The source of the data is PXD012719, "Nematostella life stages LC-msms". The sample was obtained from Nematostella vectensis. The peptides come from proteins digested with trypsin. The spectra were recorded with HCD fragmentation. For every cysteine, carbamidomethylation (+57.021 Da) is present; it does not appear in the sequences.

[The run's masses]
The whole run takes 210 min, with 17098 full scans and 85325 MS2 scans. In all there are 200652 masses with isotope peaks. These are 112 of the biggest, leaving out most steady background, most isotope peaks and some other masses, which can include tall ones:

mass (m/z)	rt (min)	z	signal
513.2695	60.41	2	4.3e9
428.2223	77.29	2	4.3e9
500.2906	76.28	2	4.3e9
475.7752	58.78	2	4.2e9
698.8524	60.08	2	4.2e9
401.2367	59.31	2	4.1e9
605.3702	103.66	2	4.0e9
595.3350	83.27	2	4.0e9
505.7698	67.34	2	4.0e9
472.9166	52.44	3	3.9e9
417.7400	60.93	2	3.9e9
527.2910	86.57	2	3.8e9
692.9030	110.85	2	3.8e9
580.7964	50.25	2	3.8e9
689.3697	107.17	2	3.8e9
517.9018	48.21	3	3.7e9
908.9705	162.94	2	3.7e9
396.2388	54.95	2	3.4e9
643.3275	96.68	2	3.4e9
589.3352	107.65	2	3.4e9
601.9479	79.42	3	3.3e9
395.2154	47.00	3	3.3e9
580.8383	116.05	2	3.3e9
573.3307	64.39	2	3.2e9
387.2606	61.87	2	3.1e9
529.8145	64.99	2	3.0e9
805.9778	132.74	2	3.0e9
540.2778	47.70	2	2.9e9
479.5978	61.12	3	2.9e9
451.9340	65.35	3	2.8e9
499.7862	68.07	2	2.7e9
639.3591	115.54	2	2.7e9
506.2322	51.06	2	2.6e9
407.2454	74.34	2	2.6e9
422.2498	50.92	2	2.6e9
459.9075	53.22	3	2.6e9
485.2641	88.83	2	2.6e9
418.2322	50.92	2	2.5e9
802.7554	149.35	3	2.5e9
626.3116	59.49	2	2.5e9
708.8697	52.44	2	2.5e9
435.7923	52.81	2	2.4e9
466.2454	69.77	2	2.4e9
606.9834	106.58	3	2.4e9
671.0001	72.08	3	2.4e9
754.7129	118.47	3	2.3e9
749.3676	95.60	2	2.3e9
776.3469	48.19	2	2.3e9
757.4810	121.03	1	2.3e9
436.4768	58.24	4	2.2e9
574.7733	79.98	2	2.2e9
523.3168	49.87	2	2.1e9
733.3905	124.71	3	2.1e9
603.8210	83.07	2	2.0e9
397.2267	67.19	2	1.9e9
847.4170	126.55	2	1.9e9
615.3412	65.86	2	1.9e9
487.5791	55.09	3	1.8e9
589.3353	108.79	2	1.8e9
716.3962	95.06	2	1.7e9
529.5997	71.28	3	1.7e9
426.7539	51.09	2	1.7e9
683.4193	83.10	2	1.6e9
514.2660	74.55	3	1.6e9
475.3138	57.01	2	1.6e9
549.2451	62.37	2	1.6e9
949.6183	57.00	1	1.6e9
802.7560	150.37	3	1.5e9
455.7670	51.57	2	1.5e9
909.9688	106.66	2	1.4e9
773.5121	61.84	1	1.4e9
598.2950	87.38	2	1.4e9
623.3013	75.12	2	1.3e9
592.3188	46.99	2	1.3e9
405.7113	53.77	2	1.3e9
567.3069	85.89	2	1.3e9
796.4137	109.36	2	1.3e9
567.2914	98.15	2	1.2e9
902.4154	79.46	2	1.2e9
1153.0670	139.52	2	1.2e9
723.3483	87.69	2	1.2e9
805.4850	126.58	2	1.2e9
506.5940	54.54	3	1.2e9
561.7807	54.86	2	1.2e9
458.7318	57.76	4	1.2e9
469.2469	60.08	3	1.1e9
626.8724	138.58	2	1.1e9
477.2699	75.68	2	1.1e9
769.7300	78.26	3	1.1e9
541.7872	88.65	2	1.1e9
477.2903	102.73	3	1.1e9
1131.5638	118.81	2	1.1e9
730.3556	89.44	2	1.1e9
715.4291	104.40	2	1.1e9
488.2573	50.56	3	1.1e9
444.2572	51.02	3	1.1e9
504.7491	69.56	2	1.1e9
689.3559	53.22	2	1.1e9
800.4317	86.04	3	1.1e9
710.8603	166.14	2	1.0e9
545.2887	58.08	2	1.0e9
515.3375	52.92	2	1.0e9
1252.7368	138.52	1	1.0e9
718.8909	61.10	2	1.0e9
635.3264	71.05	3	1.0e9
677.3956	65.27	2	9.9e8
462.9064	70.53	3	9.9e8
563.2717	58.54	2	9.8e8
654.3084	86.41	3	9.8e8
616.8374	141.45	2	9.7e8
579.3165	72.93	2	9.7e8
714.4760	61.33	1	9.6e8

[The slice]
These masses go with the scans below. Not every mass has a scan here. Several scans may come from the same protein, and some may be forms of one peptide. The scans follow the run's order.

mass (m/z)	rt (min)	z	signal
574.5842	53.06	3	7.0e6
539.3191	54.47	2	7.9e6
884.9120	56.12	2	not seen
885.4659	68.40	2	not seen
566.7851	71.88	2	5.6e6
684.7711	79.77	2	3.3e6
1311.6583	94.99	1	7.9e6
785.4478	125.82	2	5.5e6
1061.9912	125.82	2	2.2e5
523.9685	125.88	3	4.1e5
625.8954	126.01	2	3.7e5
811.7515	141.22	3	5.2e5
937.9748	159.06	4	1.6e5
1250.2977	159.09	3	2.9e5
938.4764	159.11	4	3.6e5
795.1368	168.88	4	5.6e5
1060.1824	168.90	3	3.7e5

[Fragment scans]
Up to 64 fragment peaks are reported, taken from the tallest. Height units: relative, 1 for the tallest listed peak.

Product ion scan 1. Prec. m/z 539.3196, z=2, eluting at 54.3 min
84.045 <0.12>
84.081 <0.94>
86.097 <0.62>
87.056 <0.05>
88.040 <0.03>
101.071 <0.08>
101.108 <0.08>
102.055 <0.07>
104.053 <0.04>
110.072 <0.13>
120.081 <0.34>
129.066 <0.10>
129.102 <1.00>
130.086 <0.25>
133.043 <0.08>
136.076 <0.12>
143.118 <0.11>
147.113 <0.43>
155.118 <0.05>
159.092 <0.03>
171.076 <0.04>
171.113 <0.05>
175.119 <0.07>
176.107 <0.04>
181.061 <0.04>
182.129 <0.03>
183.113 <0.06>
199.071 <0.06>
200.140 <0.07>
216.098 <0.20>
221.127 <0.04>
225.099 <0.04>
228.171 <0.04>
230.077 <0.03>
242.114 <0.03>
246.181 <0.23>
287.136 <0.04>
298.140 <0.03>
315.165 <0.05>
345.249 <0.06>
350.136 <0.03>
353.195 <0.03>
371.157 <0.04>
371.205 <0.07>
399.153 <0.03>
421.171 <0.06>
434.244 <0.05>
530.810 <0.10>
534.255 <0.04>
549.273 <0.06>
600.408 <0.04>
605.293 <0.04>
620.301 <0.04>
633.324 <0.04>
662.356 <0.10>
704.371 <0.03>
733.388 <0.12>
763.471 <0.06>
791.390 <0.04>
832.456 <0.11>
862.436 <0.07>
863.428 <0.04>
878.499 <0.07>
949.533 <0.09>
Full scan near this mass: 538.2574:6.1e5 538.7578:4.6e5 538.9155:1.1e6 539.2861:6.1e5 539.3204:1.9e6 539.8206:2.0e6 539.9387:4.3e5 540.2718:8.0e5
Top candidate: KADYAALVVK (99%)
Protein: Trifunctional purine biosynthetic protein adenosine-3 (NEMVEDRAFT_v1g114087, A7SD96)
Ion assignments: imm K-NH3 84.08, imm L/I 86.10, imm D 88.04, a_1 101.11, y_1-H2O 129.10, y_1-NH3 130.09, imm Y 136.08, y_1 147.11, b_2-H2O 182.13, b_2-NH3 183.11, b_2 200.14, y_2-H2O 228.17, y_2 246.18, b_3-NH3 298.14, b_3 315.17, y_3 345.25, ADY internal 350.14, ADYA internal 421.17, prec-NH3²⁺ 530.81, y_6 600.41, b_6 620.30, b_7 733.39, y_7 763.47, b_8 832.46, y_8 878.50, y_9 949.53
Probably co-isolated: TNAEIDGMVK (2+), giving b_2 216.10, b_3 287.14, y_4 434.24, y_5 549.27, y_6 662.36, y_8 862.44

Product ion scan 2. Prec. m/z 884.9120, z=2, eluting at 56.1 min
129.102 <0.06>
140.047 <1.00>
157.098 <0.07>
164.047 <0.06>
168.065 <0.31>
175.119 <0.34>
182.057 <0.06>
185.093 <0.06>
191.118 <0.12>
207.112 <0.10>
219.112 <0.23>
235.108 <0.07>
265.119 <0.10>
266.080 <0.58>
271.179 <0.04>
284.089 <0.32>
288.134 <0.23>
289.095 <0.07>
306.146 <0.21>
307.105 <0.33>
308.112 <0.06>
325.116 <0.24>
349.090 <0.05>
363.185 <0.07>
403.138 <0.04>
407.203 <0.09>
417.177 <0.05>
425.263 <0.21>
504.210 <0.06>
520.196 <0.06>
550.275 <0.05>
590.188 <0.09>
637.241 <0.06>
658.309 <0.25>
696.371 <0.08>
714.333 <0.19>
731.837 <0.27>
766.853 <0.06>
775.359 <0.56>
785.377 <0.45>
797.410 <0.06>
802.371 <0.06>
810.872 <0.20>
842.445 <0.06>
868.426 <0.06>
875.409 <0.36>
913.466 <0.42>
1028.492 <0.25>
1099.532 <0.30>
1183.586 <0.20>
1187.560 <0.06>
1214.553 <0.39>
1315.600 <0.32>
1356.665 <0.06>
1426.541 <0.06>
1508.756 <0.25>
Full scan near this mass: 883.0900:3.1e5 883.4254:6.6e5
Top candidate: FASFTDADKACEHIR with an M+1 precursor (99%)
Protein: Trifunctional purine biosynthetic protein adenosine-3 (NEMVEDRAFT_v1g114087, A7SD96)
Ion assignments: y_1 175.12, a_2 191.12, SF-CO internal 207.11, b_2 219.11, SF internal 235.11, y_2-NH3 271.18, b_3-H2O 288.13, b_3 306.15, y_3 425.26, y_9²⁺ 550.28, y_11²⁺ 658.31, y_5 714.33, y_12²⁺ 731.84, y_13-NH3²⁺ 766.85, y_13²⁺ 775.36, y_6 785.38, y_14-NH3²⁺ 802.37, y_14²⁺ 810.87, prec-H2O²⁺ 875.41, y_7 913.47, y_8 1028.49, y_9 1099.53, y_10 1214.55, y_11 1315.60

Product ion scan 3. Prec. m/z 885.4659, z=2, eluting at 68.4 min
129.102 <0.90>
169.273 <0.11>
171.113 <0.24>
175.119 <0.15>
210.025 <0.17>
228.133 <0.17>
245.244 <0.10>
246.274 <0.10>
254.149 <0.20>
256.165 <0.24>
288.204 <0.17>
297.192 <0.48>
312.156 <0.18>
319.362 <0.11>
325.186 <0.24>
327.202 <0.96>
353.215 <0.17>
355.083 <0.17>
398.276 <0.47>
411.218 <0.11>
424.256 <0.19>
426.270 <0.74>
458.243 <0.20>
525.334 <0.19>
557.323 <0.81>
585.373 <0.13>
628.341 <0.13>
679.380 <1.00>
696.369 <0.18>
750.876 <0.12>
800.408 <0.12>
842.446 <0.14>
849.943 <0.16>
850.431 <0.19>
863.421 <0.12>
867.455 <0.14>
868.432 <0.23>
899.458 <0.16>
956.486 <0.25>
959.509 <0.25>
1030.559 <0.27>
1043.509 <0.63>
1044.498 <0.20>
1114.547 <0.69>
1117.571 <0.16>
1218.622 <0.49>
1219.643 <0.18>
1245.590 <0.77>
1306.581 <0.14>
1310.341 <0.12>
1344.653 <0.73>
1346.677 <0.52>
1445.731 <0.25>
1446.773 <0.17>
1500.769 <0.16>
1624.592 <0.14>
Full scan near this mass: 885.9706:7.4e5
Top candidate: VAVGVVMASGGYPGSYKK (99%)
Protein: Trifunctional purine biosynthetic protein adenosine-3 (NEMVEDRAFT_v1g114087, A7SD96)
Ion assignments: y_1-H2O 129.10, b_2 171.11, AVG internal 228.13, VGV internal 256.17, b_4 327.20, a_5 398.28, b_5 426.27, b_6 525.33, y_6 679.38, y_15²⁺ 750.88, y_16²⁺ 800.41, y_7 842.45, y_8 899.46, y_9 956.49, y_10 1043.51, y_11 1114.55, y_12 1245.59, y_13 1344.65, y_15 1500.77

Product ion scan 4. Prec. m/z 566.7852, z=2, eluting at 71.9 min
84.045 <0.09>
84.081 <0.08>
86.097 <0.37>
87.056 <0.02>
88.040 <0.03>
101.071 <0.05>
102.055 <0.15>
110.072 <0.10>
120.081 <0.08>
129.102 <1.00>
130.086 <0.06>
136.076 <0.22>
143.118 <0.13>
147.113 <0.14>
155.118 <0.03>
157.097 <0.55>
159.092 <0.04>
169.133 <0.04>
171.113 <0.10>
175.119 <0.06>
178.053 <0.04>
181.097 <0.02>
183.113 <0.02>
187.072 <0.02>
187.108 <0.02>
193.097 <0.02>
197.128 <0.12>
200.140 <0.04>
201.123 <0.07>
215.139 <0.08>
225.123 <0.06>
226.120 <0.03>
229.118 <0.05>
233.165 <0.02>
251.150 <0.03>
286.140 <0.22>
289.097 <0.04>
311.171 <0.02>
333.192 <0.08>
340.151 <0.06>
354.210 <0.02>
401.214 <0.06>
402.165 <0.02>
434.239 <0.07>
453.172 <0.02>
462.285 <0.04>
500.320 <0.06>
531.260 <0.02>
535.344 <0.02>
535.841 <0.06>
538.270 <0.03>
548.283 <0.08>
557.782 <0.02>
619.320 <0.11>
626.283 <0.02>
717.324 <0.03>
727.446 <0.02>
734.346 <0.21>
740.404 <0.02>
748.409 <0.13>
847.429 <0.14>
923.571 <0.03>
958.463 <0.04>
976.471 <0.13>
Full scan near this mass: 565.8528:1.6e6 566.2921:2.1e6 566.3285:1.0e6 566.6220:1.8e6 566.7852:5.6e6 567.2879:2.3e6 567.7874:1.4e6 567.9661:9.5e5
Top candidate: GVELDANTWK (99%)
Protein: Trifunctional purine biosynthetic protein adenosine-3 (NEMVEDRAFT_v1g114087, A7SD96)
Ion assignments: imm E-H2O 84.05, imm K-NH3 84.08, imm L/I 86.10, imm N 87.06, imm D 88.04, imm E 102.06, a_2 129.10, y_1-NH3 130.09, y_1 147.11, b_2 157.10, imm W 159.09, DA internal 187.07, VE-CO internal 201.12, VE internal 229.12, b_3 286.14, y_2 333.19, y_3 434.24, y_4-NH3 531.26, y_9²⁺ 538.27, y_4 548.28, prec-H2O²⁺ 557.78, y_5 619.32, y_6-NH3 717.32, y_6 734.35, y_7 847.43, y_8-H2O 958.46, y_8 976.47

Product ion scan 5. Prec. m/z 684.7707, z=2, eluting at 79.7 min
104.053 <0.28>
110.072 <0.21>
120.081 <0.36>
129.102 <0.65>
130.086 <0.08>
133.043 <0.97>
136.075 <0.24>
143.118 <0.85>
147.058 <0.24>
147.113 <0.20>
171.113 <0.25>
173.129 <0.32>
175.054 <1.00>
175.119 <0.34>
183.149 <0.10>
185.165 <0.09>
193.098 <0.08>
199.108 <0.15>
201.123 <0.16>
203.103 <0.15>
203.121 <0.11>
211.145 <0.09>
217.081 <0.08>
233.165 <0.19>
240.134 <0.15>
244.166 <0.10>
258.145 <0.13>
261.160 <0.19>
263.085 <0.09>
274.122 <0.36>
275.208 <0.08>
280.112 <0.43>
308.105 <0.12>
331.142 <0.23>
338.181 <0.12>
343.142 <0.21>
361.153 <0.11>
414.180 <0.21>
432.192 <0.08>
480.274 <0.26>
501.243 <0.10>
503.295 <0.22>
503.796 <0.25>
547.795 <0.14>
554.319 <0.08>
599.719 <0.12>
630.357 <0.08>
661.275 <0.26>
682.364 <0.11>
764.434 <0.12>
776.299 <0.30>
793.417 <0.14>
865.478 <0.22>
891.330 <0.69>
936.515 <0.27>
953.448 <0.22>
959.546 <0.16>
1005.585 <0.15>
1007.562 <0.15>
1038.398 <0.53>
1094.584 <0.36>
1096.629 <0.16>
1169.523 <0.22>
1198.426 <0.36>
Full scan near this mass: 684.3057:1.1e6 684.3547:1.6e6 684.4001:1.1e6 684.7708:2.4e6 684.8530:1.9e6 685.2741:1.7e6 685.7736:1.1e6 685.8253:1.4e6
Top candidate: GICFDDCYYR (99%)
Protein: Trifunctional purine biosynthetic protein adenosine-3 (NEMVEDRAFT_v1g114087, A7SD96)
Ion assignments: imm F 120.08, imm C(cam) 133.04, imm Y 136.08, a_2 143.12, b_2 171.11, y_1 175.12, b_3 331.14, y_2 338.18, y_3 501.24, y_8²⁺ 599.72, y_4 661.28, y_5 776.30, y_6 891.33, y_7 1038.40, y_8 1198.43

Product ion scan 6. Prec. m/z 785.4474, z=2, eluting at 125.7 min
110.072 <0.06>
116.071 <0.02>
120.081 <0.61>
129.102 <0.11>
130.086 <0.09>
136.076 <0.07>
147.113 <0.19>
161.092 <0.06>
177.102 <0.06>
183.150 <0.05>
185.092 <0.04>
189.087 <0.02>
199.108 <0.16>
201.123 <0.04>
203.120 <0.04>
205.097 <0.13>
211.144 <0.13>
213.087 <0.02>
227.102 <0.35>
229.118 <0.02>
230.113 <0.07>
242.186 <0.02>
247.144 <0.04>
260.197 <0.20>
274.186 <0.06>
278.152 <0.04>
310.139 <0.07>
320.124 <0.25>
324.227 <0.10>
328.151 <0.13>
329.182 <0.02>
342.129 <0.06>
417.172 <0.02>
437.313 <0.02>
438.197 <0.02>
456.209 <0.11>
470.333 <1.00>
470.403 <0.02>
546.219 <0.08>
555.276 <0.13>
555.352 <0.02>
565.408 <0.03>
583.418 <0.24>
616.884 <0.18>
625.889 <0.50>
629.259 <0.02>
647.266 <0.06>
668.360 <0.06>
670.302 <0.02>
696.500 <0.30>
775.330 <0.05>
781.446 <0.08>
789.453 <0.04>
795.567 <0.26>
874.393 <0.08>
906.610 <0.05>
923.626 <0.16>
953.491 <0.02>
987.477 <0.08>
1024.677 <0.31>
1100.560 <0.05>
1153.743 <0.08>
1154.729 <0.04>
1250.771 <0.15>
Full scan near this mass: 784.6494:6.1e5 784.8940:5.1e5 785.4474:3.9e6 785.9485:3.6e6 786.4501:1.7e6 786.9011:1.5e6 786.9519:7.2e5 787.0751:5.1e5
Top candidate: FGDPETQVLLPLLK (99%)
Protein: Trifunctional purine biosynthetic protein adenosine-3 (NEMVEDRAFT_v1g114087, A7SD96)
Ion assignments: imm F 120.08, y_1-H2O 129.10, y_1-NH3 130.09, y_1 147.11, a_2 177.10, LP-CO internal 183.15, DP-CO internal 185.09, PE-CO internal 199.11, b_2 205.10, LP internal 211.14, DP internal 213.09, PE internal 227.10, TQ internal 230.11, y_2-H2O 242.19, y_2 260.20, PET-H2O internal 310.14, b_3 320.12, LLP internal 324.23, PET internal 328.15, TQV internal 329.18, DPE internal 342.13, b_4 417.17, LLPL internal 437.31, PETQ internal 456.21, y_4 470.33, b_5 546.22, PETQV internal 555.28, y_5 583.42, y_11-H2O²⁺ 616.88, y_11²⁺ 625.89, b_6-H2O 629.26, b_6 647.27, PETQVL internal 668.36, y_6 696.50, b_7 775.33, y_7 795.57, b_8 874.39, y_8-NH3 906.61, y_8 923.63, b_9 987.48, y_9 1024.68, b_10 1100.56, y_11 1250.77

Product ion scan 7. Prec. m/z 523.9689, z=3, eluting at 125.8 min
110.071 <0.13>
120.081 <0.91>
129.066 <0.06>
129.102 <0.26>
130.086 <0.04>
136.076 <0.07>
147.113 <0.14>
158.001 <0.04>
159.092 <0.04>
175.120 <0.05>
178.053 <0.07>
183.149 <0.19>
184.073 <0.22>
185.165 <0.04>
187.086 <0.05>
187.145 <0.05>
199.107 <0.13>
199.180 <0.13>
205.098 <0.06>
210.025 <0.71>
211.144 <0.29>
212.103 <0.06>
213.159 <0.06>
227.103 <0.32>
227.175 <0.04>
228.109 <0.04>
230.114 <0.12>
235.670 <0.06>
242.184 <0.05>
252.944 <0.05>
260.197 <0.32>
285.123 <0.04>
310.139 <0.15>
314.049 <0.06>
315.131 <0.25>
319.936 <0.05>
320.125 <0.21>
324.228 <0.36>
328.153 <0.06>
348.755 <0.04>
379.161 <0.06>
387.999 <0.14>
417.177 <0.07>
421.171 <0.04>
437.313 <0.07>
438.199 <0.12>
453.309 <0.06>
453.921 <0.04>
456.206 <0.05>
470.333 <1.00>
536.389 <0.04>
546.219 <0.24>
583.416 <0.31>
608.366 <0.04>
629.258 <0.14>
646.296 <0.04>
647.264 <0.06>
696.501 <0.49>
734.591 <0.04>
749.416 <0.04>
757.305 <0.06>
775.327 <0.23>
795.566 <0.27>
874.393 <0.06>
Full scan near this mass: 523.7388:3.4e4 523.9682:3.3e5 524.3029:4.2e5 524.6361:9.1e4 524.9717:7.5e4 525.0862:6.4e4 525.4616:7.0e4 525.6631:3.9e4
The same neutral mass as scan 6, at another charge and at about the same time. Shared peaks include that scan's b_7, b_8, y_1, y_2, y_4, y_5, y_6 and y_7.
Top candidate: FGDPETQVLLPLLK (99%)
Protein: Trifunctional purine biosynthetic protein adenosine-3 (NEMVEDRAFT_v1g114087, A7SD96)
Ion assignments: imm F 120.08, y_1-H2O 129.10, y_1-NH3 130.09, y_1 147.11, LP-CO internal 183.15, VL-CO internal 185.17, b_2-H2O 187.09, y_3²⁺ 187.15, PE-CO internal 199.11, LL-CO internal 199.18, b_2 205.10, LP internal 211.14, TQ-H2O internal 212.10, VL internal 213.16, PE internal 227.10, LL internal 227.18, TQ internal 230.11, y_4²⁺ 235.67, y_2-H2O 242.18, y_2 260.20, b_3 320.13, LLP internal 324.23, y_6²⁺ 348.76, b_4 417.18, LLPL internal 437.31, y_4-NH3 453.31, PETQ internal 456.21, y_4 470.33, b_5 546.22, y_5 583.42, b_6-H2O 629.26, b_6 647.26, y_6 696.50, b_7-H2O 757.31, b_7 775.33, y_7 795.57, b_8 874.39

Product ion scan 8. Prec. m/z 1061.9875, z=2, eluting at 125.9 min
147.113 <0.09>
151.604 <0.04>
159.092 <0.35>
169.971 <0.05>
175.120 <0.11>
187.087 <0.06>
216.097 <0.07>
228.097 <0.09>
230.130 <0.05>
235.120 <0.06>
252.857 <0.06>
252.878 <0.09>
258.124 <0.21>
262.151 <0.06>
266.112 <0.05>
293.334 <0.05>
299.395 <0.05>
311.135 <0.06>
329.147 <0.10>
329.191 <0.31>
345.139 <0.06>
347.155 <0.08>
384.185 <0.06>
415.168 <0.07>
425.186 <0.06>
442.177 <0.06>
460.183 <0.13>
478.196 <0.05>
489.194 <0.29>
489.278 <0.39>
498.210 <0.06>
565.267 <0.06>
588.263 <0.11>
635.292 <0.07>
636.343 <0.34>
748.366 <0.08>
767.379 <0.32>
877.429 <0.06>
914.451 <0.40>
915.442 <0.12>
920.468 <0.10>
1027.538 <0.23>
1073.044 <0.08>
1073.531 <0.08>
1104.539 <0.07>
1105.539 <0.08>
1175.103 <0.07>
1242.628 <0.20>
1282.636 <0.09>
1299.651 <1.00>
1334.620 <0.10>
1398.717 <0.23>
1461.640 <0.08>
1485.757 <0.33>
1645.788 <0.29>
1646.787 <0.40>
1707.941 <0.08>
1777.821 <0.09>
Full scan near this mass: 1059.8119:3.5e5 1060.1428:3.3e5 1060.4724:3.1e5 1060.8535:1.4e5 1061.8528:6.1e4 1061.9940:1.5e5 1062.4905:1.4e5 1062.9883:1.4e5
Top candidate: SSATMCSVGNTLFMFGGLSR (99%)
Protein: SH3 domain-containing protein (NEMVEDRAFT_v1g246594, A7SPL1)
Ion assignments: y_1 175.12, NT internal 216.10, b_3-H2O 228.10, y_2 262.15, b_4-H2O 329.15, b_4 347.16, b_5-H2O 460.18, b_5 478.20, y_5 489.28, y_6 636.34, y_7 767.38, y_8 914.45, y_9 1027.54, y_11 1242.63, y_12 1299.65, y_13 1398.72, y_14 1485.76, y_15 1645.79, y_15 isotope 1646.79

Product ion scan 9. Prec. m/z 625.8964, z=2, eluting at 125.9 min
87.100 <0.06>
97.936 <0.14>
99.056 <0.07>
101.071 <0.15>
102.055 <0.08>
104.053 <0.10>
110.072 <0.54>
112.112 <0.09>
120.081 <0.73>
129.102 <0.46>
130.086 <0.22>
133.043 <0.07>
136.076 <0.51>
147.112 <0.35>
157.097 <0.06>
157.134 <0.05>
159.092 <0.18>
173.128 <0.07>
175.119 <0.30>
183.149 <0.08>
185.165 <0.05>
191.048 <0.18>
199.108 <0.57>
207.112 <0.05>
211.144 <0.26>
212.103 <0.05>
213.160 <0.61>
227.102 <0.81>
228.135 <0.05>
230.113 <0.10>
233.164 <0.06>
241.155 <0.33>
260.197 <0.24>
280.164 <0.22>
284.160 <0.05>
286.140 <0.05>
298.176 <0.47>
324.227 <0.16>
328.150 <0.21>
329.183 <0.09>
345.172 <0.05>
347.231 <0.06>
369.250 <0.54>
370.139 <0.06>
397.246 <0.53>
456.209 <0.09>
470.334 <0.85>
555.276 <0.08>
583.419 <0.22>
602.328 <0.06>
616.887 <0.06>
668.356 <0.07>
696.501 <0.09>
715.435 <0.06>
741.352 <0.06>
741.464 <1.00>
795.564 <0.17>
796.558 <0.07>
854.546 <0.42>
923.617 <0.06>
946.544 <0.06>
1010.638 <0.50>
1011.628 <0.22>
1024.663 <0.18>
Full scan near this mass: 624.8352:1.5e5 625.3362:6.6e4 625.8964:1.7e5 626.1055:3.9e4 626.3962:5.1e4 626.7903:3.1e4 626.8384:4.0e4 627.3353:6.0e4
Compared with scan 6, this peptide measures about 319.10 Da lighter. The peaks in common include that scan's y_1, y_2, y_4, y_5, y_6, y_7, y_8 and y_9.
Top candidate: PETQVLLPLLK (90%)
Protein: Trifunctional purine biosynthetic protein adenosine-3 (NEMVEDRAFT_v1g114087, A7SD96)
Ion assignments: imm Q 101.07, imm E 102.06, y_1-H2O 129.10, y_1-NH3 130.09, y_1 147.11, a_2 199.11, b_2 227.10, y_2 260.20, LLP internal 324.23, b_3 328.15, TQV internal 329.18, b_4 456.21, y_4 470.33, b_5 555.28, y_5 583.42, prec-H2O²⁺ 616.89, b_6 668.36, y_6 696.50, y_7 795.56, y_8 923.62, y_9 1024.66

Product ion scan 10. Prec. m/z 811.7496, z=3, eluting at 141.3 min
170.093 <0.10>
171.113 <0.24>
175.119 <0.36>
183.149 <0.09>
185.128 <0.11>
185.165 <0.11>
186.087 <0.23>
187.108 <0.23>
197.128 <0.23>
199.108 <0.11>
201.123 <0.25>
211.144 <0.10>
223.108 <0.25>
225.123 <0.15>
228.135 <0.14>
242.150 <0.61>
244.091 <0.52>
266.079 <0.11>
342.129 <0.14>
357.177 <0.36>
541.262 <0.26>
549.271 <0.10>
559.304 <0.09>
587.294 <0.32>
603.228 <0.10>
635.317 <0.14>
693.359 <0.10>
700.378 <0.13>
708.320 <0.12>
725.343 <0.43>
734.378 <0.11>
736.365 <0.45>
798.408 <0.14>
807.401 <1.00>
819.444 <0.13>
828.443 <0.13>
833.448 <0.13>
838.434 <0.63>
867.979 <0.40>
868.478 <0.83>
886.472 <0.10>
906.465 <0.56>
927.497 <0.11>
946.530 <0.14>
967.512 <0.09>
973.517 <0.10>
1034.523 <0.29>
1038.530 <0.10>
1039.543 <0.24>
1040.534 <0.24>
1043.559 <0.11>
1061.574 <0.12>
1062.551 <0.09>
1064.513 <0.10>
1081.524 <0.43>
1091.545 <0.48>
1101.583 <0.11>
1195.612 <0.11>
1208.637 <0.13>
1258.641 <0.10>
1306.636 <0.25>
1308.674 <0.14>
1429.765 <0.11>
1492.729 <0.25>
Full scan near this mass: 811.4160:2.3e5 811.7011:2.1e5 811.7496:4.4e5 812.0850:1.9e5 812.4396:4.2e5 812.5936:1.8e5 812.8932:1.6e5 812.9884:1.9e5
Top candidate: IQPVFGWIWSQGQVATTEMVR (99%)
Protein: Trifunctional purine biosynthetic protein adenosine-3 (NEMVEDRAFT_v1g114087, A7SD96)
Ion assignments: y_1 175.12, b_2-NH3 225.12, b_2 242.15, PVFGW internal 587.29, y_5 635.32, PVFGWI internal 700.38, y_6 736.37, y_7 807.40, b_7 828.44, y_8 906.47, y_9 1034.52, y_10 1091.55, y_12 1306.64, y_13 1492.73

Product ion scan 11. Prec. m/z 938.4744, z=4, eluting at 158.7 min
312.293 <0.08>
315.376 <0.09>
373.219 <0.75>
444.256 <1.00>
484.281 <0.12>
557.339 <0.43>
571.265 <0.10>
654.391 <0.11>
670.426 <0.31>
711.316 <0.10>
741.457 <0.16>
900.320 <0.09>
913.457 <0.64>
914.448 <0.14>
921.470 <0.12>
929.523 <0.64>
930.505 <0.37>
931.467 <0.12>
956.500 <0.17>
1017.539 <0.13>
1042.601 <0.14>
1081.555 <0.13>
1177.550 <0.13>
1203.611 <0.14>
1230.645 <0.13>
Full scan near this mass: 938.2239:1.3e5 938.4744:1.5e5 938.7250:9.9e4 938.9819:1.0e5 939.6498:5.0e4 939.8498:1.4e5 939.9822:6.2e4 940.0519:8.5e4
Top candidate: VIEAAGLEFSCPAPFPTTQGVQSMTSLGMALLAPTR with an M+2 precursor (80%); else none of these (20%)
Protein: Trifunctional purine biosynthetic protein adenosine-3 (NEMVEDRAFT_v1g114087, A7SD96), if the peptide is right
Ion assignments: y_3 373.22, y_4 444.26, b_5 484.28, y_5 557.34, b_7 654.39, y_6 670.43, y_7 741.46, y_9 929.52, b_9 930.51, b_10 1017.54, y_10 1042.60, b_11 1177.55

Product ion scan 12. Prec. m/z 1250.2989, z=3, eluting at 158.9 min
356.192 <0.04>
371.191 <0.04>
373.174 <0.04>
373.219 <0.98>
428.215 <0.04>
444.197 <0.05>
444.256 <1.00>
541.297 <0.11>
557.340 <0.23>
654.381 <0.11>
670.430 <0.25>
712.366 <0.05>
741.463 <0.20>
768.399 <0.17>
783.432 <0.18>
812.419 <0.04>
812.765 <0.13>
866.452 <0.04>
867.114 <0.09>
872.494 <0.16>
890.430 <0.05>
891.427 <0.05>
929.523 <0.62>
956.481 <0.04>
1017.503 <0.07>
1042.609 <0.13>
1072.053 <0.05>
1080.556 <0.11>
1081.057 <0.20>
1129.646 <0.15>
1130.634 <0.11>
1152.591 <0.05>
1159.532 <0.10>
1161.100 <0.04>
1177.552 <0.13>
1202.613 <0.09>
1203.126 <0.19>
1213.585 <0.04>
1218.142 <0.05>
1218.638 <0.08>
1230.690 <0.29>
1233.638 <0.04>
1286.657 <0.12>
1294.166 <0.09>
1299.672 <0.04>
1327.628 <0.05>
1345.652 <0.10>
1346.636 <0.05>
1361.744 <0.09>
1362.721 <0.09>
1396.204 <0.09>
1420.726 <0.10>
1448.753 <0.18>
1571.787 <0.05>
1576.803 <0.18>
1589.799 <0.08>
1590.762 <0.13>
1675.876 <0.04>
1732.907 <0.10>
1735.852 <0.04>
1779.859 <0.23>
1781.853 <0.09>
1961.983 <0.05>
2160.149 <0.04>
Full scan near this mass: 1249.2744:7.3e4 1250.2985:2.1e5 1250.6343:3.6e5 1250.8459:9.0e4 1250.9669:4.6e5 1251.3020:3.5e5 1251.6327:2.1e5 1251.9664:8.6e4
Top candidate: VIEAAGLEFSCPAPFPTTQGVQSMTSLGMALLAPTR (99%)
Protein: Trifunctional purine biosynthetic protein adenosine-3 (NEMVEDRAFT_v1g114087, A7SD96)
Ion assignments: y_3-NH3 356.19, AGLE internal 371.19, y_3 373.22, PTTQ internal 428.22, y_4 444.26, b_6 541.30, y_5 557.34, b_7 654.38, y_6 670.43, y_7 741.46, b_8 783.43, y_8 872.49, y_9 929.52, y_10 1042.61, y_21-NH3²⁺ 1072.05, y_21²⁺ 1080.56, y_21²⁺ isotope 1081.06, y_11 1129.65, b_11-H2O 1159.53, b_11 1177.55, y_23²⁺ 1202.61, y_12 1230.69, y_25²⁺ 1286.66, b_13-H2O 1327.63, b_13 1345.65, y_13 1361.74, y_14 1448.75, b_15-H2O 1571.79, y_15 1576.80, y_16 1675.88, y_17 1732.91, y_19 1961.98, y_21 2160.15

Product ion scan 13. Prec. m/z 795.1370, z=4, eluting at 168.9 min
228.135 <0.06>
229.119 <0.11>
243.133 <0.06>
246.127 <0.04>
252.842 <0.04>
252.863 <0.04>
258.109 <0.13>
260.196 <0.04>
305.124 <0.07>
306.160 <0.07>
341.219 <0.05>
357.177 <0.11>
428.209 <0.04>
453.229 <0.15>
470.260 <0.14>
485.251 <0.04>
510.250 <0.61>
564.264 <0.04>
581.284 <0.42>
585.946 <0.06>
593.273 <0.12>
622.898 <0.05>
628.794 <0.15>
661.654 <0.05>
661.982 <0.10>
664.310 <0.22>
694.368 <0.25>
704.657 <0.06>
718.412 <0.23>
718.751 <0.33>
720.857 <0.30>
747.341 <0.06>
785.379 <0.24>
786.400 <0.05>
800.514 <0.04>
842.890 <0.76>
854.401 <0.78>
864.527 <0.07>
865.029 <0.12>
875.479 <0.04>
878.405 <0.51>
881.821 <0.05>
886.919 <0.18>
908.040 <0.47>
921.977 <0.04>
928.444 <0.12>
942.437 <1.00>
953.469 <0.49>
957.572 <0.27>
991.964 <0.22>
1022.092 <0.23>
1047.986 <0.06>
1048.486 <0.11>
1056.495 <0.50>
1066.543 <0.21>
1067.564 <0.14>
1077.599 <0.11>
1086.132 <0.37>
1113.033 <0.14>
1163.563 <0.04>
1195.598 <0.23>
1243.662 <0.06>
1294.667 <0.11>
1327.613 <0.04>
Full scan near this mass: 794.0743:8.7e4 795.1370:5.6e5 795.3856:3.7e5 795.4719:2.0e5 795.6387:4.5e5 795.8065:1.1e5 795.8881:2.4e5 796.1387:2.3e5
Top candidate: NRVDFDMAVHAALEDAQVELVCLAGFMR (99%)
Protein: Trifunctional purine biosynthetic protein adenosine-3 (NEMVEDRAFT_v1g114087, A7SD96)
Ion assignments: QV internal 228.14, VE internal 229.12, LE internal 243.13, y_2 306.16, QVE internal 357.18, y_3 453.23, QVEL internal 470.26, b_4 485.25, y_4 510.25, y_5-NH3 564.26, y_5 581.28, b_16³⁺ 585.95, b_10²⁺ 593.27, b_11²⁺ 628.79, b_18³⁺ 661.65, b_12²⁺ 664.31, y_6 694.37, b_19³⁺ 704.66, b_13²⁺ 720.86, b_6 747.34, b_14²⁺ 785.38, b_15²⁺ 842.89, y_7 854.40, b_16²⁺ 878.41, b_17²⁺ 942.44, y_8 953.47, b_18²⁺ 991.96, b_19-NH3²⁺ 1047.99, b_9 1048.49, b_19²⁺ 1056.50, y_9 1066.54, b_20²⁺ 1113.03, y_10 1195.60, y_11 1294.67, b_12 1327.61

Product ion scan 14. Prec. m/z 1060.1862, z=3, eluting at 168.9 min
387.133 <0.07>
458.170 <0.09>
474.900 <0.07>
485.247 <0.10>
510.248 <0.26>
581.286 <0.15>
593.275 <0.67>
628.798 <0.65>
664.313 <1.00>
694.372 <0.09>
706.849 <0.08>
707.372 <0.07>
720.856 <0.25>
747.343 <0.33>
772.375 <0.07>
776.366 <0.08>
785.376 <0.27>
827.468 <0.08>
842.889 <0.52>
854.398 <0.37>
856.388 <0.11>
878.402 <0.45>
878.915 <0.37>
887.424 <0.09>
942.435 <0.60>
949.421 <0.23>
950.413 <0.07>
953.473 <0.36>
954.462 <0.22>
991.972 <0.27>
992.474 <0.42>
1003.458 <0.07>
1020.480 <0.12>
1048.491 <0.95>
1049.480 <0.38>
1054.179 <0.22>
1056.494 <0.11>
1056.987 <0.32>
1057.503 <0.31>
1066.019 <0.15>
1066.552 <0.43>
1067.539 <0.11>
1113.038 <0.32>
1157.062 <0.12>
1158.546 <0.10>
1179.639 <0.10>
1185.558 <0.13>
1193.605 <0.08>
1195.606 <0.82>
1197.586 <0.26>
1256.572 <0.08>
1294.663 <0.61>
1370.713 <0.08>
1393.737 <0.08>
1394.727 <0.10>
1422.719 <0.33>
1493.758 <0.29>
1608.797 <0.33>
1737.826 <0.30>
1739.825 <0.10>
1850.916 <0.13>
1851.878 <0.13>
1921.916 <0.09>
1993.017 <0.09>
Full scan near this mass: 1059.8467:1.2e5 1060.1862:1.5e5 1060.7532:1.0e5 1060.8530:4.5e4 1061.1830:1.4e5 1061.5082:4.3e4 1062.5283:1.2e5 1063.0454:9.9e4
Top candidate: NRVDFDMAVHAALEDAQVELVCLAGFMR with an M+1 precursor (99%)
Protein: Trifunctional purine biosynthetic protein adenosine-3 (NEMVEDRAFT_v1g114087, A7SD96)
Ion assignments: b_4 485.25, y_4 510.25, y_5 581.29, b_10²⁺ 593.28, b_11²⁺ 628.80, b_12²⁺ 664.31, y_6 694.37, b_13²⁺ 720.86, b_6 747.34, b_14-H2O²⁺ 776.37, b_14²⁺ 785.38, b_15²⁺ 842.89, y_7 854.40, b_16²⁺ 878.40, b_17²⁺ 942.44, b_8 949.42, y_8 953.47, b_18²⁺ 991.97, b_18²⁺ isotope 992.47, b_9 1048.49, prec-NH3³⁺ 1054.18, b_19²⁺ 1056.49, b_19²⁺ isotope 1056.99, y_9 1066.55, b_20²⁺ 1113.04, b_10 1185.56, y_10 1195.61, b_11 1256.57, y_11 1294.66, y_12 1422.72, y_13 1493.76, y_14 1608.80, y_15 1737.83, y_16 1850.92

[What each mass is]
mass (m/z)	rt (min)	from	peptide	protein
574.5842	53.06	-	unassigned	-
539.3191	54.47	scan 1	KADYAALVVK	Trifunctional purine biosynthetic protein adenosine-3 (A7SD96)
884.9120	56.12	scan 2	FASFTDADKACEHIR with an M+1 precursor	Trifunctional purine biosynthetic protein adenosine-3 (A7SD96)
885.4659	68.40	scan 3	VAVGVVMASGGYPGSYKK	Trifunctional purine biosynthetic protein adenosine-3 (A7SD96)
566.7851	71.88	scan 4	GVELDANTWK	Trifunctional purine biosynthetic protein adenosine-3 (A7SD96)
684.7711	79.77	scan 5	GICFDDCYYR	Trifunctional purine biosynthetic protein adenosine-3 (A7SD96)
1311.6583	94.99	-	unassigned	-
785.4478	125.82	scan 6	FGDPETQVLLPLLK	Trifunctional purine biosynthetic protein adenosine-3 (A7SD96)
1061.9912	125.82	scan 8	SSATMCSVGNTLFMFGGLSR	SH3 domain-containing protein (A7SPL1)
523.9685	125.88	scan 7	FGDPETQVLLPLLK	Trifunctional purine biosynthetic protein adenosine-3 (A7SD96)
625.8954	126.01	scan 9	PETQVLLPLLK	Trifunctional purine biosynthetic protein adenosine-3 (A7SD96)
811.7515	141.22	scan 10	IQPVFGWIWSQGQVATTEMVR	Trifunctional purine biosynthetic protein adenosine-3 (A7SD96)
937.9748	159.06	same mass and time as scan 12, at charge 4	VIEAAGLEFSCPAPFPTTQGVQSMTSLGMALLAPTR	Trifunctional purine biosynthetic protein adenosine-3 (A7SD96)
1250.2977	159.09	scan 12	VIEAAGLEFSCPAPFPTTQGVQSMTSLGMALLAPTR	Trifunctional purine biosynthetic protein adenosine-3 (A7SD96)
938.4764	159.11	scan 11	VIEAAGLEFSCPAPFPTTQGVQSMTSLGMALLAPTR with an M+2 precursor (uncertain)	Trifunctional purine biosynthetic protein adenosine-3 (A7SD96), if the peptide is right
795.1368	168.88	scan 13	NRVDFDMAVHAALEDAQVELVCLAGFMR	Trifunctional purine biosynthetic protein adenosine-3 (A7SD96)
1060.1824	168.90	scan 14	NRVDFDMAVHAALEDAQVELVCLAGFMR with an M+1 precursor	Trifunctional purine biosynthetic protein adenosine-3 (A7SD96)

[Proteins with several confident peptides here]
- Scans 1, 2, 3, 4, 5, 6, 7, 9, 10, 12, 13 and 14: 10 peptides of Trifunctional purine biosynthetic protein adenosine-3 (NEMVEDRAFT_v1g114087, A7SD96). These scans cover residues 126-150, 295-308, 335-352, 414-423, 631-666, 707-737 and 884-911 of its 1022 residues. Scan 11 may belong here too.